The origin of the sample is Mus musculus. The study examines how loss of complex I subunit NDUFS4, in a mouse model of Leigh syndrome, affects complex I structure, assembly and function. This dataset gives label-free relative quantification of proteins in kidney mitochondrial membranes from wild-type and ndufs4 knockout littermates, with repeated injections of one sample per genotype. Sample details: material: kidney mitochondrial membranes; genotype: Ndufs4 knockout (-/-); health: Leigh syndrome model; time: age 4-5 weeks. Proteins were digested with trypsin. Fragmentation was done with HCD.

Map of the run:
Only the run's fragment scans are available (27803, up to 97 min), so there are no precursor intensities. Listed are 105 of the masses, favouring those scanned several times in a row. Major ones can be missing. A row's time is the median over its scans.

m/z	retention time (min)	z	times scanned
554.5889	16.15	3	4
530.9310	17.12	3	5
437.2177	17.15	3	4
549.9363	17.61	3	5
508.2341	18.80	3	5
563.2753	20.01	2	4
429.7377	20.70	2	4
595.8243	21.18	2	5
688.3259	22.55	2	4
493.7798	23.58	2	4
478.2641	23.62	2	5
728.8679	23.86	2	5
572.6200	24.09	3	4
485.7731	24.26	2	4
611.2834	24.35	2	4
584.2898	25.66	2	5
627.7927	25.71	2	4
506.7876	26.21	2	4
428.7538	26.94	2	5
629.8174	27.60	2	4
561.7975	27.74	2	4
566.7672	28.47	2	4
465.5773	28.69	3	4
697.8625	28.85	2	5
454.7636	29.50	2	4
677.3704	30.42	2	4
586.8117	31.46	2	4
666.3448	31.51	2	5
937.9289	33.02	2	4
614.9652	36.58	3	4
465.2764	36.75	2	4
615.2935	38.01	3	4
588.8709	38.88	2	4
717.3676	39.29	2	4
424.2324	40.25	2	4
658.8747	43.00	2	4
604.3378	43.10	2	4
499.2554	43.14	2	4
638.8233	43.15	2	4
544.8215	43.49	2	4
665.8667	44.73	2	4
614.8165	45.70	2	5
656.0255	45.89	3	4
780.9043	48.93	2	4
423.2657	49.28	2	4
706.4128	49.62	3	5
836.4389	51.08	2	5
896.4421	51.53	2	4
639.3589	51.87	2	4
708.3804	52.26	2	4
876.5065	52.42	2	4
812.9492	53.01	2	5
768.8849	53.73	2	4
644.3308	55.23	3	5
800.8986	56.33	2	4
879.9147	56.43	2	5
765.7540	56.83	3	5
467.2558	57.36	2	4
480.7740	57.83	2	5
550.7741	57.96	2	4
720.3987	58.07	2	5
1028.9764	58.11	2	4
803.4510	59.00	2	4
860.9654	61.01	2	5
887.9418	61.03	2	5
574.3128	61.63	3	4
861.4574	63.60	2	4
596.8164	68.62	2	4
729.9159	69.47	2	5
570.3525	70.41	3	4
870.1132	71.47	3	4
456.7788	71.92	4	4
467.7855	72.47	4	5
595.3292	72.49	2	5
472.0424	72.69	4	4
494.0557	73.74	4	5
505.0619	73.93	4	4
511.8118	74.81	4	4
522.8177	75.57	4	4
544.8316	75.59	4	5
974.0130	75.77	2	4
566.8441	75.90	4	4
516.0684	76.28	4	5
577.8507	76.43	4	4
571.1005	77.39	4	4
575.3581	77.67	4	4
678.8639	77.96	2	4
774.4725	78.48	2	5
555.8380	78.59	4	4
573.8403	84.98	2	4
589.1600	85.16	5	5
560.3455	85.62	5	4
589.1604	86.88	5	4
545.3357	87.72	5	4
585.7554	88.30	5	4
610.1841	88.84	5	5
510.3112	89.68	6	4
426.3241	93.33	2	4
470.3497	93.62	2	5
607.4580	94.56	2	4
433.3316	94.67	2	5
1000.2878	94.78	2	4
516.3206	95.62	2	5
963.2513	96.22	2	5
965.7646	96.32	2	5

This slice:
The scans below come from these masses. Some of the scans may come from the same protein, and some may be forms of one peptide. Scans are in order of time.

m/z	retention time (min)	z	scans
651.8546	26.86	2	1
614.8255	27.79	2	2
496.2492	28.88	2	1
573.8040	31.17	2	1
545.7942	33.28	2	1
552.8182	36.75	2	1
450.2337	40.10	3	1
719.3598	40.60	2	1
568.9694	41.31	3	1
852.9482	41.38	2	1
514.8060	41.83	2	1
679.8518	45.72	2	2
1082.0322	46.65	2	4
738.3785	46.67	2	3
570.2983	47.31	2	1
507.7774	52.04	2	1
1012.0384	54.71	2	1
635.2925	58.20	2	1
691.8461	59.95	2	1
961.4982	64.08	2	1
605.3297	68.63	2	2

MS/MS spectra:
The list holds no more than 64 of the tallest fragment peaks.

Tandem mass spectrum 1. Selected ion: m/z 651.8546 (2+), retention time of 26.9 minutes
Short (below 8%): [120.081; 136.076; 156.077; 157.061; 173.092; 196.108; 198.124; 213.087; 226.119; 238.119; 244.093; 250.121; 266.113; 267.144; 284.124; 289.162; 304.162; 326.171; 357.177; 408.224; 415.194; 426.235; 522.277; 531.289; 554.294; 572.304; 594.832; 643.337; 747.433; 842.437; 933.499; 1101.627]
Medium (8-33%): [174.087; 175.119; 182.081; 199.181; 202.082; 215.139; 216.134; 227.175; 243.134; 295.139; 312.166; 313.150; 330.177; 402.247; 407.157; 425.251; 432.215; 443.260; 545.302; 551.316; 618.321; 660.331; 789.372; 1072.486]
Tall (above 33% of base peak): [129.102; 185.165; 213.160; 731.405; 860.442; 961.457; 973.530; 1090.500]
Call: NSKIEISELNR [almost certain]
Peaks accounted for: 174.087 is a2, 175.119 is y1, 198.124 is int SK-H2O, 202.082 is b2, 215.139 is int IE-CO, 216.134 is int SK, 243.134 is int IE, 289.162 is y2, 312.166 is b3-H2O, 313.150 is b3-NH3, 330.177 is b3, 357.177 is int ELN, 402.247 is y3, 425.251 is b4-H2O, 426.235 is b4-NH3, 443.260 is b4, 531.289 is y4, 551.316 is y9++, 554.294 is b5-H2O, 572.304 is b5, 594.832 is y10++, 618.321 is y5, 643.337 is p-NH3++, 731.405 is y6, 842.437 is y7-H2O, 860.442 is y7, 973.530 is y8, 1101.627 is y9

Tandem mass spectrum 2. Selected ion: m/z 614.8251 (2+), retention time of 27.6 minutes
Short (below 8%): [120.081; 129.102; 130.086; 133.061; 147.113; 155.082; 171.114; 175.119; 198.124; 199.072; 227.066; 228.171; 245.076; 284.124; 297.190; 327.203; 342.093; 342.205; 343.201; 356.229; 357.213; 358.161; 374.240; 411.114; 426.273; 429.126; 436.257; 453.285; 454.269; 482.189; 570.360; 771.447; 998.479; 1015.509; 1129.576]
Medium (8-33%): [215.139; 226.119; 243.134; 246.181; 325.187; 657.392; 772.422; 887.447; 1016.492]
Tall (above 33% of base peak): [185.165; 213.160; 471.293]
Call: VLEDN(deam)SVPQVK [almost certain]
Peaks accounted for: 129.102 is y1-H2O, 130.086 is y1-NH3, 147.113 is y1, 185.165 is a2, 198.124 is int PQ-CO, 213.160 is b2, 215.139 is int LE-CO, 226.119 is int PQ, 227.066 is int ED-H2O, 228.171 is y2-H2O, 243.134 is int LE, 245.076 is int ED, 246.181 is y2, 325.187 is int VPQ, 342.205 is b3, 356.229 is y3-H2O, 357.213 is y3-NH3, 358.161 is int LED, 374.240 is y3, 453.285 is y4-H2O, 454.269 is y4-NH3, 471.293 is y4, 570.360 is y5, 657.392 is y6, 772.422 is y7, 887.447 is y8, 998.479 is y9-H2O, 1016.492 is y9, 1129.576 is y10

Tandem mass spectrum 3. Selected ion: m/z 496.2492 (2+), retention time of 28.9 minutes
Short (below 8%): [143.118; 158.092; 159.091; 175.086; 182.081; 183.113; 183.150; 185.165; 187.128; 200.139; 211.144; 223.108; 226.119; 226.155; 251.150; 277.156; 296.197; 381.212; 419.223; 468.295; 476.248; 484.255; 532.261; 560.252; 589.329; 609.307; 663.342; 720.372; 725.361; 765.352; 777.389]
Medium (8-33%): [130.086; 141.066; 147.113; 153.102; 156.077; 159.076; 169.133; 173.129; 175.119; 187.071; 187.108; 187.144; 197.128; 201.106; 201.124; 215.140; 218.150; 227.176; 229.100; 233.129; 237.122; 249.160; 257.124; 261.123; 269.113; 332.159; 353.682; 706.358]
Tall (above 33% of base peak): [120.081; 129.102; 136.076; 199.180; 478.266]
Call: ADVPMPYAK [almost certain]
Peaks accounted for: 129.102 is y1-H2O, 130.086 is y1-NH3, 136.076 is imm. Y, 147.113 is y1, 159.076 is a2, 187.071 is b2, 200.139 is y2-H2O, 201.124 is y2-NH3, 218.150 is y2, 332.159 is int PYA, 353.682 is y6++, 381.212 is y3, 478.266 is y4, 560.252 is int PMPYA, 609.307 is y5, 706.358 is y6

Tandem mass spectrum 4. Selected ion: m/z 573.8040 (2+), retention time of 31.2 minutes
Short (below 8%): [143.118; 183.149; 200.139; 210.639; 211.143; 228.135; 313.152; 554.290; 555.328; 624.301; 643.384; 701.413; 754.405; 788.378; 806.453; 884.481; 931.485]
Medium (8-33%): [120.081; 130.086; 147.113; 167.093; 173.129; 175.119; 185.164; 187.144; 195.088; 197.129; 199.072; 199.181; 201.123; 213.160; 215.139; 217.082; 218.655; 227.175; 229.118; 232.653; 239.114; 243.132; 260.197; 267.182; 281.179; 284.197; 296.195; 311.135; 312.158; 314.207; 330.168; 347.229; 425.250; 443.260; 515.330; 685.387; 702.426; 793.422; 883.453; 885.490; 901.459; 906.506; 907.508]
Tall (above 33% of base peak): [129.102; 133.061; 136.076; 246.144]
Against scan 1, the neutral mass is about 156.10 Da lighter. Recurring here: scan 1's b4. Moved by the same mass: scan 1's y2 to 133.061 (y1 here), y3 to 246.144 (y2 here).
Call: NSKIEISELN [more likely than not]
Peaks accounted for: 133.061 is y1, 228.135 is y2-H2O, 229.118 is y2-NH3, 246.144 is y2, 313.152 is b3-NH3, 330.168 is int EIS, 425.250 is b4-H2O, 443.260 is b4, 554.290 is b5-H2O, 685.387 is b6, 754.405 is b7-H2O, 883.453 is b8-H2O, 901.459 is b8

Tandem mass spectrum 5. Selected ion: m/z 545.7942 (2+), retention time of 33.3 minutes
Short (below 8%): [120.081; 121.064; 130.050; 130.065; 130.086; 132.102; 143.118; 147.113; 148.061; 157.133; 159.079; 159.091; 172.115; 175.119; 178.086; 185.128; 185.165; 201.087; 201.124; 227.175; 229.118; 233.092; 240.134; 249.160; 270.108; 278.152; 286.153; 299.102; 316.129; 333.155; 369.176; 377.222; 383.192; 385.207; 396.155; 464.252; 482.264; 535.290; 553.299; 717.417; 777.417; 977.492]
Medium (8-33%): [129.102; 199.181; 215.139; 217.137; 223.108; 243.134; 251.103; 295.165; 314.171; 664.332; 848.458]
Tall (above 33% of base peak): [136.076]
Call: IEAIEASVMK [almost certain]
Peaks accounted for: 129.102 is y1-H2O, 130.086 is y1-NH3, 147.113 is y1, 215.139 is a2, 243.134 is b2, 278.152 is y2, 314.171 is b3, 377.222 is y3, 385.207 is int AIEA, 464.252 is y4, 535.290 is y5, 664.332 is y6, 777.417 is y7, 848.458 is y8, 977.492 is y9

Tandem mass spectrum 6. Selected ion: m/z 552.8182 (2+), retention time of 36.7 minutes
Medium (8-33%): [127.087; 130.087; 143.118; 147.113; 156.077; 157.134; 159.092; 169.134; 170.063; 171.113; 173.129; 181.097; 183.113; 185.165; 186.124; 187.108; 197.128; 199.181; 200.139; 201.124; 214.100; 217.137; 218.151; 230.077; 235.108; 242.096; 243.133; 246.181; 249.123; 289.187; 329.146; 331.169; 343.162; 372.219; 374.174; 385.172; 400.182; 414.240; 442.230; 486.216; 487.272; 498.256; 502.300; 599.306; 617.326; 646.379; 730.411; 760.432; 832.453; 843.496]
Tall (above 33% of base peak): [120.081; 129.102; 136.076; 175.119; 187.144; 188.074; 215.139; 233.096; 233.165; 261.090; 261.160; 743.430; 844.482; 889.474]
Call: IFTPSAEIVK [almost certain]
Peaks accounted for: 120.081 is imm. F, 129.102 is y1-H2O, 130.087 is y1-NH3, 147.113 is y1, 233.165 is a2, 246.181 is y2, 261.160 is b2, 372.219 is y7++, 385.172 is int PSAE, 487.272 is y9-H2O++, 498.256 is int PSAEI, 617.326 is b6, 646.379 is y6, 743.430 is y7, 844.482 is y8

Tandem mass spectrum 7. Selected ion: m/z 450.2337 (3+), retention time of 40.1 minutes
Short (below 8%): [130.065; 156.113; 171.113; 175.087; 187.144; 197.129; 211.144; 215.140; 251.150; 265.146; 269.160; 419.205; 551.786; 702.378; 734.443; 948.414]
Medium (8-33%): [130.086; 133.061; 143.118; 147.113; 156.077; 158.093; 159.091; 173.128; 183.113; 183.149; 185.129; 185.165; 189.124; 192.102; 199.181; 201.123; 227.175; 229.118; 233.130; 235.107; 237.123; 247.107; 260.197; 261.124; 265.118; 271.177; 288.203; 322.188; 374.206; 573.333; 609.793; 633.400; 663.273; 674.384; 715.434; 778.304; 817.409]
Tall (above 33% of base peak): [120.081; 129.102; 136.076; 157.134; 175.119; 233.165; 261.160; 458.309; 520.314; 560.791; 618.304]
Call: IDFRDEDGLLR [almost certain]
Peaks accounted for: 120.081 is imm. F, 158.093 is y1-NH3, 175.119 is y1, 201.123 is a2, 229.118 is b2, 271.177 is y2-NH3, 288.203 is y2, 419.205 is int DFR, 458.309 is y4, 551.786 is y9-H2O++, 560.791 is y9++, 573.333 is y5, 609.793 is y10-NH3++, 618.304 is y10++, 702.378 is y6, 817.409 is y7, 948.414 is b8

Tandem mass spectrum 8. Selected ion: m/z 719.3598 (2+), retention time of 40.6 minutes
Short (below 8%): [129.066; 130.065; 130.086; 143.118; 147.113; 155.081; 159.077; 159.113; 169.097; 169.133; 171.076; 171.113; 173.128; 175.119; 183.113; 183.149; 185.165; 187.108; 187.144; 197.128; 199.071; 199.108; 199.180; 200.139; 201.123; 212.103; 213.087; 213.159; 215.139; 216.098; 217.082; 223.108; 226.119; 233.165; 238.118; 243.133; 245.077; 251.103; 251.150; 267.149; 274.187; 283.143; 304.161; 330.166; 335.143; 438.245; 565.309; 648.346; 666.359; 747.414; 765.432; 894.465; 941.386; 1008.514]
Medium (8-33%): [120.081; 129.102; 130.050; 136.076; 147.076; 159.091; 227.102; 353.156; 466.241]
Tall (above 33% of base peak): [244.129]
Call: TNHLVTVEGGWPQ [almost certain]
Peaks accounted for: 129.066 is y1-H2O, 130.050 is y1-NH3, 147.076 is y1, 159.091 is imm. W, 173.128 is int VT-CO, 183.113 is int VT-H2O, 185.165 is int LV-CO, 199.071 is b2-NH3, 201.123 is int VT, 213.159 is int LV, 216.098 is b2, 226.119 is y2-H2O, 227.102 is y2-NH3, 244.129 is y2, 251.150 is int HL, 330.166 is int TVE, 335.143 is b3-H2O, 353.156 is b3, 438.245 is a4, 466.241 is b4, 565.309 is b5, 648.346 is b6-H2O, 666.359 is b6, 747.414 is b7-H2O, 765.432 is b7, 894.465 is b8, 1008.514 is b10

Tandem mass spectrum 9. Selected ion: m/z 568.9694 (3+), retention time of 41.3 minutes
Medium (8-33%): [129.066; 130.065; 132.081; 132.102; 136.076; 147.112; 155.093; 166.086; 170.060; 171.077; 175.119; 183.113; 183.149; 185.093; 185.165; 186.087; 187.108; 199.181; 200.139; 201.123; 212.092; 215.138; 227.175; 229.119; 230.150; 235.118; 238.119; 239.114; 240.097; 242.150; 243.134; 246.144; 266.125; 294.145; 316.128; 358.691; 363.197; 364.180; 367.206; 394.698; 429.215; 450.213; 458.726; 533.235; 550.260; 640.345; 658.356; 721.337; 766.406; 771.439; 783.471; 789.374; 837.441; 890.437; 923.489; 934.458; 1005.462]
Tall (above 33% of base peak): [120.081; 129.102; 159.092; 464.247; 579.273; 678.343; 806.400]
Call: TKWELLQQVDTSTR [almost certain]
Peaks accounted for: 159.092 is imm. W, 175.119 is y1, 230.150 is b2, 363.197 is y3, 394.698 is y7-H2O++, 429.215 is int WEL, 458.726 is y8-H2O++, 464.247 is y4, 579.273 is y5, 640.345 is b5-H2O, 658.356 is b5, 678.343 is y6, 771.439 is b6, 789.374 is y7-NH3, 806.400 is y7, 934.458 is y8

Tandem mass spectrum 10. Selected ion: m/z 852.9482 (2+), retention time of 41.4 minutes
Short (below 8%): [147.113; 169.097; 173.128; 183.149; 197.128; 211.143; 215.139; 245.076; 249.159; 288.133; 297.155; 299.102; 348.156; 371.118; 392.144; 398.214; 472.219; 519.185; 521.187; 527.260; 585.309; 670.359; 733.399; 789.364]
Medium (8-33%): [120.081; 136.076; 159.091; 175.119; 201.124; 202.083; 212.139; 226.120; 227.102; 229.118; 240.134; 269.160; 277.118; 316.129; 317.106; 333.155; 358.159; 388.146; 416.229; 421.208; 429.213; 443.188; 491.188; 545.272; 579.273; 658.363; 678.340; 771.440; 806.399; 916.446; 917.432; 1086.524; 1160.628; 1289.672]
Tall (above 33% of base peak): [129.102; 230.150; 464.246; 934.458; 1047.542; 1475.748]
The same neutral mass as scan 9, at another charge and at about the same time. Shared peaks include that scan's b2, b6, y1, y4, y5, y6, y7 and y8.
Call: TKWELLQQVDTSTR [almost certain]
Peaks accounted for: 159.091 is imm. W, 175.119 is y1, 212.139 is b2-H2O, 230.150 is b2, 288.133 is int WE-CO, 316.129 is int WE, 398.214 is b3-H2O, 416.229 is b3, 429.213 is int WEL, 464.246 is y4, 527.260 is b4-H2O, 545.272 is b4, 579.273 is y5, 678.340 is y6, 771.440 is b6, 806.399 is y7, 916.446 is y8-H2O, 917.432 is y8-NH3, 934.458 is y8, 1047.542 is y9, 1160.628 is y10, 1289.672 is y11, 1475.748 is y12

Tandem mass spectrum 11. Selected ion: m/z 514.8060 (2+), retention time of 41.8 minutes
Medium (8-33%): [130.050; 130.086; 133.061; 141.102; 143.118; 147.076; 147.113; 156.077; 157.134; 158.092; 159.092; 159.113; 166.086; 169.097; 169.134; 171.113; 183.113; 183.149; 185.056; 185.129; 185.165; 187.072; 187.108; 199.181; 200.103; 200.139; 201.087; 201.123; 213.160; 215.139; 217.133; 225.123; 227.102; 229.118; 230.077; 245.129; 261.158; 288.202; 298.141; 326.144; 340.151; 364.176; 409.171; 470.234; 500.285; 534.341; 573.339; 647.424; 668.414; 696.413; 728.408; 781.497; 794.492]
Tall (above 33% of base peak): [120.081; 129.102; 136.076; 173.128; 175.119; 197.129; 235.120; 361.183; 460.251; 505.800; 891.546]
Call: HPFIFLVR [almost certain]
Peaks accounted for: 120.081 is imm. F, 158.092 is y1-NH3, 175.119 is y1, 235.120 is b2, 364.176 is b3-H2O, 505.800 is p-H2O++, 534.341 is y4, 647.424 is y5, 794.492 is y6, 891.546 is y7

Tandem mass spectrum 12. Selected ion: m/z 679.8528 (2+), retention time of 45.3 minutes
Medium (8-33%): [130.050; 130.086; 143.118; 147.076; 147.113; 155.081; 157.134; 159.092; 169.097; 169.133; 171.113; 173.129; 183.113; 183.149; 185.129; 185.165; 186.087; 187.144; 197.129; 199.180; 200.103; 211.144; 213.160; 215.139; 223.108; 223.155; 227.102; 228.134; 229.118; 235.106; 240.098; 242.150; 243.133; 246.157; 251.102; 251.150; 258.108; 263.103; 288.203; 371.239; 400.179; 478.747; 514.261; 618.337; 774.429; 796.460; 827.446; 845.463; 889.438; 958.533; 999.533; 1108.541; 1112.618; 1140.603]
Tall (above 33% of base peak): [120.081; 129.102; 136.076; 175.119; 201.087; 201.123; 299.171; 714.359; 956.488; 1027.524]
Call: TIRPMDIEAIEA [almost certain]
Peaks accounted for: 187.144 is a2, 197.129 is b2-H2O, 201.087 is y2-H2O, 215.139 is b2, 371.239 is b3, 478.747 is b8++, 514.261 is b9++, 714.359 is b6, 827.446 is b7, 956.488 is b8, 999.533 is a9, 1027.524 is b9, 1112.618 is a10, 1140.603 is b10

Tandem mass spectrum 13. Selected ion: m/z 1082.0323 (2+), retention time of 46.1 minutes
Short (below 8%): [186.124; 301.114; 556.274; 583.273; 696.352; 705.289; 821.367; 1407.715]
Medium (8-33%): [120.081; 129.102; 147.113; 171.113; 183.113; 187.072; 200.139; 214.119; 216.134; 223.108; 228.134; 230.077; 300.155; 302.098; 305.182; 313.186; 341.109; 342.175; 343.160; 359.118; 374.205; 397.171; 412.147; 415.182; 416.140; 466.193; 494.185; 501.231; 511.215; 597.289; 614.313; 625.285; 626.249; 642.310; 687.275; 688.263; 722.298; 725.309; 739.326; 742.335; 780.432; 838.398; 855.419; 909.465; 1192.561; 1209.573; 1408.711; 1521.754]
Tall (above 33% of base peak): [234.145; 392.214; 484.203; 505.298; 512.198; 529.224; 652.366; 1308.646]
Call: LGEDNINVVEGNEQFISASK [almost certain]
Peaks accounted for: 120.081 is imm. F, 129.102 is y1-H2O, 147.113 is y1, 171.113 is b2, 186.124 is int NV-CO, 187.072 is int GE, 200.139 is int NI-CO, 214.119 is int NV, 216.134 is y2-H2O, 228.134 is int NI, 230.077 is int DN, 234.145 is y2, 300.155 is b3, 301.114 is int EGN, 302.098 is int GED, 305.182 is y3, 313.186 is int NVV, 341.109 is int EDN-H2O, 342.175 is int NIN, 343.160 is int DNI, 359.118 is int EDN, 374.205 is y4-H2O, 392.214 is y4, 397.171 is b4-H2O, 415.182 is b4, 416.140 is int GEDN, 501.231 is a5, 505.298 is y5, 511.215 is b5-H2O, 512.198 is b5-NH3, 529.224 is b5, 614.313 is a6, 625.285 is b6-NH3, 642.310 is b6, 652.366 is y6, 739.326 is b7-NH3, 780.432 is y7, 838.398 is b8-NH3, 855.419 is b8, 909.465 is y8, 1209.573 is y11, 1308.646 is y12, 1407.715 is y13, 1408.711 is y13 M+1, 1521.754 is y14

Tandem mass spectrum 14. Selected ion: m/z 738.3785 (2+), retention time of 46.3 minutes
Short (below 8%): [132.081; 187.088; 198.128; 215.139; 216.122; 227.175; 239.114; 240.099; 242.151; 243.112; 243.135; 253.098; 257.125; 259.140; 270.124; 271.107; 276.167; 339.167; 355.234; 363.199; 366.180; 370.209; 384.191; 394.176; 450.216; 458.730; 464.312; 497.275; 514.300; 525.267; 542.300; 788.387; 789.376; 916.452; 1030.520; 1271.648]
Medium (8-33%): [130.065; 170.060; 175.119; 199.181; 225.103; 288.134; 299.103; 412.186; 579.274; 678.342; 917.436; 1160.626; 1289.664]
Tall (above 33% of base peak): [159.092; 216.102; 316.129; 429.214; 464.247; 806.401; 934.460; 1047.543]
Against scan 10, the neutral mass is about 229.14 Da lighter. The peaks in common include that scan's y4, y5, y6, y7, y8, y9, y10 and y11. Moved by the same mass: that scan's b4 to 316.129 (b2 here), b6 to 542.300 (b4 here).
Call: WELLQQVDTSTR [almost certain]
Peaks accounted for: 159.092 is imm. W, 175.119 is y1, 199.181 is int LL-CO, 215.139 is int EL-CO, 227.175 is int LL, 242.151 is int LQ, 243.135 is int EL, 257.125 is int QQ, 259.140 is y2-NH3, 276.167 is y2, 288.134 is a2, 316.129 is b2, 355.234 is int LLQ, 363.199 is y3, 370.209 is int LQQ, 429.214 is b3, 458.730 is y8-H2O++, 464.247 is y4, 514.300 is a4, 542.300 is b4, 579.274 is y5, 678.342 is y6, 788.387 is y7-H2O, 789.376 is y7-NH3, 806.401 is y7, 916.452 is y8-H2O, 917.436 is y8-NH3, 934.460 is y8, 1030.520 is y9-NH3, 1047.543 is y9, 1160.626 is y10, 1271.648 is y11-H2O, 1289.664 is y11

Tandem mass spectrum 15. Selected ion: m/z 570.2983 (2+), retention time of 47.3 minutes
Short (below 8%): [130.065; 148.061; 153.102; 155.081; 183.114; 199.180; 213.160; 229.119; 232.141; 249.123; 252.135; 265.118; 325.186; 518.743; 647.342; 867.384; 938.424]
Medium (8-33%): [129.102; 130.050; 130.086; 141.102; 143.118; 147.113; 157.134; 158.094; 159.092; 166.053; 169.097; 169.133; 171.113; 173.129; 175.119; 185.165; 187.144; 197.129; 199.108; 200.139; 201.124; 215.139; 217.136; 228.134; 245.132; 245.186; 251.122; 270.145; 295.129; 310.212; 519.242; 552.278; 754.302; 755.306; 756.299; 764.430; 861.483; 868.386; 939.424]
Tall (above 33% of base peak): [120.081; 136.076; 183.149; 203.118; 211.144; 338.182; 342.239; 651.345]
Call: FMPLVVDYR [almost certain]
Peaks accounted for: 120.081 is imm. F, 136.076 is imm. Y, 158.094 is y1-NH3, 175.119 is y1, 251.122 is a2, 310.212 is int PLV, 338.182 is y2, 552.278 is y4, 651.345 is y5, 764.430 is y6, 861.483 is y7

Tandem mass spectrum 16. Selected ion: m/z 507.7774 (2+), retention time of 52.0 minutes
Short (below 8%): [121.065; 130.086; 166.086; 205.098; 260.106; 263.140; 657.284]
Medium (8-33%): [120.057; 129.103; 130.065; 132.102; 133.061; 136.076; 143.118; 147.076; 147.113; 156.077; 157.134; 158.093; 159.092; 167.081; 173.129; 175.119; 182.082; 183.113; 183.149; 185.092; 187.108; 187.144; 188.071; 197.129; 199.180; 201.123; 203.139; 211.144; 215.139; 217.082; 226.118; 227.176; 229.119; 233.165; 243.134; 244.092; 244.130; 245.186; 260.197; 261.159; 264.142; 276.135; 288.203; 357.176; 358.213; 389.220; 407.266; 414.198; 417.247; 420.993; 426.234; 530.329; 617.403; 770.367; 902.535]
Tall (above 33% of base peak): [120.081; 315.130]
Call: DQAVENILL [highly likely]
Peaks accounted for: 132.102 is y1, 227.176 is y2-H2O, 244.092 is b2, 245.186 is y2, 315.130 is b3, 414.198 is b4, 657.284 is b6, 770.367 is b7

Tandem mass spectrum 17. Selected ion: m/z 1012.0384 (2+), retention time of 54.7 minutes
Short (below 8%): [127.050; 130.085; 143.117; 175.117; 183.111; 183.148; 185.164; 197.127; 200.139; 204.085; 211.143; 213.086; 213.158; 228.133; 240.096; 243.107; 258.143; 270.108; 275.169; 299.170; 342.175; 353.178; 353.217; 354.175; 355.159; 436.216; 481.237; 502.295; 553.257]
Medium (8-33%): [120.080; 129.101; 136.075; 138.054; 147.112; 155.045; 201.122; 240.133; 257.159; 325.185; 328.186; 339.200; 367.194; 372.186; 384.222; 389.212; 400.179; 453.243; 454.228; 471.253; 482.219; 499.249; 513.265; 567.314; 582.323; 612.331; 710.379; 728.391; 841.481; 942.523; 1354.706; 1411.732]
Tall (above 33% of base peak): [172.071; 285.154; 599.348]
Call: GNIVDIGPDSLTIEPLNQK [almost certain]
Peaks accounted for: 129.101 is y1-H2O, 130.085 is y1-NH3, 147.112 is y1, 155.045 is b2-NH3, 172.071 is b2, 183.111 is int SL-H2O, 183.148 is int PL-CO, 185.164 is int IV-CO, 200.139 is int NI-CO, 201.122 is int SL, 211.143 is int PL, 213.086 is int PD, 213.158 is int IV, 228.133 is int NI, 243.107 is int NQ, 257.159 is a3, 258.143 is y2-NH3, 270.108 is int GPD, 275.169 is y2, 285.154 is b3, 325.185 is int PLN, 328.186 is int IVD, 367.194 is b4-NH3, 372.186 is y3-NH3, 384.222 is b4, 389.212 is y3, 453.243 is int PLNQ, 454.228 is int EPLN, 471.253 is a5, 481.237 is b5-H2O, 482.219 is b5-NH3, 499.249 is b5, 502.295 is y4, 582.323 is y5-NH3, 599.348 is y5, 612.331 is b6, 710.379 is y6-H2O, 728.391 is y6, 942.523 is y8, 1354.706 is y12, 1411.732 is y13

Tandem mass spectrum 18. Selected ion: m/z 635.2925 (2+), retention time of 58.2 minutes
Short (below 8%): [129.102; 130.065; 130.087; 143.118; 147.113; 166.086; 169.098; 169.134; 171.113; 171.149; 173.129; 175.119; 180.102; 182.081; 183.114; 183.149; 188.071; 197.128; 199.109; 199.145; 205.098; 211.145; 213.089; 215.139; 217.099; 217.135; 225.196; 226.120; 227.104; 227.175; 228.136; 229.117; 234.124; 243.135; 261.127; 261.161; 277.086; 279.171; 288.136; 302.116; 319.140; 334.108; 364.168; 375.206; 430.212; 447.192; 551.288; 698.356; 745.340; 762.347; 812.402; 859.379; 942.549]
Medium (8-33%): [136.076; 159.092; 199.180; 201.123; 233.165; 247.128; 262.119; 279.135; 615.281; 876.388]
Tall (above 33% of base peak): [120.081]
Call: IM(ox)EGPAFNFLD [about even]
Peaks accounted for: 120.081 is imm. F, 197.128 is b2-CH4SO, 226.120 is int GPA, 229.117 is y2-H2O, 247.128 is y2, 261.127 is b2, 334.108 is int M(ox)EG, 430.212 is int PAFN, 447.192 is b4, 615.281 is b6, 762.347 is b7, 876.388 is b8

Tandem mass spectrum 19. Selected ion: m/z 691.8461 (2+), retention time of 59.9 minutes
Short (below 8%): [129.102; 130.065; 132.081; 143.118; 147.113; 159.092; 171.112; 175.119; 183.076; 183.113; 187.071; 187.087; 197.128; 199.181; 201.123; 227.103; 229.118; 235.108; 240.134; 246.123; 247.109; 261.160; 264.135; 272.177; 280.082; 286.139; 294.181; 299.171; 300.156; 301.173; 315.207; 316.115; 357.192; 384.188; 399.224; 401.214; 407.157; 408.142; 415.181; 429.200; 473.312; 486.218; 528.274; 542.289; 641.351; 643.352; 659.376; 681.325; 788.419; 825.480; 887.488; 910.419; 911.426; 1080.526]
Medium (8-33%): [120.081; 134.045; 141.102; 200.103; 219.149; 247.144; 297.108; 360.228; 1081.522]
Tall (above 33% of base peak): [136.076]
Call: VFLLGEEVAQYD [almost certain]
Peaks accounted for: 120.081 is imm. F, 134.045 is y1, 136.076 is imm. Y, 143.118 is int LG-CO, 171.112 is int LG, 187.071 is int GE, 200.103 is int AQ, 201.123 is int EV-CO, 219.149 is a2, 229.118 is int EV, 247.144 is b2, 261.160 is int FL, 297.108 is y2, 299.171 is int VAQ, 300.156 is int LGE, 316.115 is int GEE, 360.228 is b3, 407.157 is y3-H2O, 408.142 is y3-NH3, 415.181 is int GEEV, 429.200 is int LGEE, 473.312 is b4, 659.376 is b6, 788.419 is b7, 887.488 is b8

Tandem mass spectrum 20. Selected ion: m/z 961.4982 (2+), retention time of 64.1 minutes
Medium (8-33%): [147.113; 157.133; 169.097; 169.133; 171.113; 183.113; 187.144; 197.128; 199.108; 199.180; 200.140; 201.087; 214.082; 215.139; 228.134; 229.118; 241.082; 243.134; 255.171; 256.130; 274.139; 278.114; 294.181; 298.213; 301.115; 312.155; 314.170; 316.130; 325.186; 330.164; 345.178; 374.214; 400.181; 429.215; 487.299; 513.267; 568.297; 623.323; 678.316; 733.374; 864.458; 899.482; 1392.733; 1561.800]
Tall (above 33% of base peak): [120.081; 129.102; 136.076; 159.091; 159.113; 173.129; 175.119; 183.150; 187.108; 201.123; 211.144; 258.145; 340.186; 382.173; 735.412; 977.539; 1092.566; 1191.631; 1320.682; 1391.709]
Call: SVSSGLAEVDLETFLQAR [almost certain]
Peaks accounted for: 120.081 is imm. F, 159.113 is a2, 169.097 is b2-H2O, 175.119 is y1, 187.108 is b2, 256.130 is b3-H2O, 258.145 is int SGL, 274.139 is b3, 314.170 is int LAE, 345.178 is int SSGL, 374.214 is y3, 400.181 is b5-H2O, 487.299 is y4, 513.267 is b6-H2O, 735.412 is y6, 864.458 is y7, 977.539 is y8, 1092.566 is y9, 1191.631 is y10, 1320.682 is y11, 1391.709 is y12, 1561.800 is y14

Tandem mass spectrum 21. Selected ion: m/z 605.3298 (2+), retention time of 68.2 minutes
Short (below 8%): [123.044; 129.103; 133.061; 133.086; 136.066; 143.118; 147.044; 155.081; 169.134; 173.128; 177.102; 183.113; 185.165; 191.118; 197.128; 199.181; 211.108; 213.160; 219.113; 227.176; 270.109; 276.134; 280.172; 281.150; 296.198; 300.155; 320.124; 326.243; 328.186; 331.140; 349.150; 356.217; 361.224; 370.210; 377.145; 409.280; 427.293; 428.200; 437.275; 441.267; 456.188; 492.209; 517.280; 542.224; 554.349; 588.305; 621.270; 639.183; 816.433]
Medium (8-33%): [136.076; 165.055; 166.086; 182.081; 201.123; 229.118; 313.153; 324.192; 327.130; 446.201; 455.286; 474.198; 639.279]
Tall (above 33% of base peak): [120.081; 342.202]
Call: AFGLQAIDLVY [highly likely]
Peaks accounted for: 120.081 is imm. F, 136.076 is imm. Y, 182.081 is y1, 191.118 is a2, 219.113 is b2, 276.134 is b3, 281.150 is y2, 300.155 is int AID, 328.186 is int DLV, 342.202 is int IDL, 370.210 is int GLQA, 517.280 is b5, 816.433 is b8

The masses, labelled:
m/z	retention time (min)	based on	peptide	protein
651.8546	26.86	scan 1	NSKIEISELNR	KRT1 of Homo sapiens (or a close relative), a contaminant
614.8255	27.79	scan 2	VLEDN(deam)SVPQVK	Pdhb
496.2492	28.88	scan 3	ADVPMPYAK	Pdhb
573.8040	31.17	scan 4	NSKIEISELN (uncertain)	KRT1 of Homo sapiens (or a close relative), a contaminant, if the peptide is right
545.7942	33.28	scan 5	IEAIEASVMK	Pdhb
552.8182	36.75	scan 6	IFTPSAEIVK	Pnpt1
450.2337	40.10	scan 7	IDFRDEDGLLR	Clybl
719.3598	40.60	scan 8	TNHLVTVEGGWPQ	Pdhb
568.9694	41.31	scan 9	TKWELLQQVDTSTR	KRT1 of Homo sapiens (or a close relative), a contaminant
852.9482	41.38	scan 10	TKWELLQQVDTSTR	KRT1 of Homo sapiens (or a close relative), a contaminant
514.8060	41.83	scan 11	HPFIFLVR	Serpinh1
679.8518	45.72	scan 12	TIRPMDIEAIEA	Pdhb
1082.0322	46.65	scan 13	LGEDNINVVEGNEQFISASK	PRSS1 of Bos taurus, a contaminant
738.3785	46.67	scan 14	WELLQQVDTSTR	KRT1 of Homo sapiens (or a close relative), a contaminant
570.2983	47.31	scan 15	FMPLVVDYR	Pnpt1
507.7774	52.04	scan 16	DQAVENILL	Serpinh1
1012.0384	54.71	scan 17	GNIVDIGPDSLTIEPLNQK	Myo6
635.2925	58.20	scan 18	IM(ox)EGPAFNFLD (uncertain)	Pdhb, if the peptide is right
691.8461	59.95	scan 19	VFLLGEEVAQYD	Pdhb
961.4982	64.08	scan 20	SVSSGLAEVDLETFLQAR	Clybl
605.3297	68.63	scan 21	AFGLQAIDLVY	Clybl

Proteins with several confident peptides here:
- Scans 1, 9, 10 and 14: 3 peptides of Keratin, type II cytoskeletal 1 (KRT1, P04264, Homo sapiens), a common contaminant. These scans cover residues 210-223 and 393-403 of its 644 residues. Scan 4 may belong here too.
- Scans 2, 3, 5, 8, 12 and 19: 6 peptides of Pyruvate dehydrogenase E1 component subunit beta, mitochondrial (Pdhb, Q9D051). These scans cover residues 53-64, 270-298 and 328-347 of its 359 residues. Scan 18 may belong here too.
- Scans 6 and 15: 2 peptides of Polyribonucleotide nucleotidyltransferase 1, mitochondrial (Pnpt1, Q8K1R3). These scans cover residues 95-103 and 276-285 of its 783 residues.
- Scans 7, 20 and 21: 3 peptides of Citramalyl-CoA lyase, mitochondrial (Clybl, Q8R4N0). These scans cover residues 108-125 and 233-254 of its 338 residues.
- Scans 11 and 16: 2 peptides of Serpin H1 (Serpinh1, P19324). These scans cover residues 60-68 and 385-392 of its 417 residues.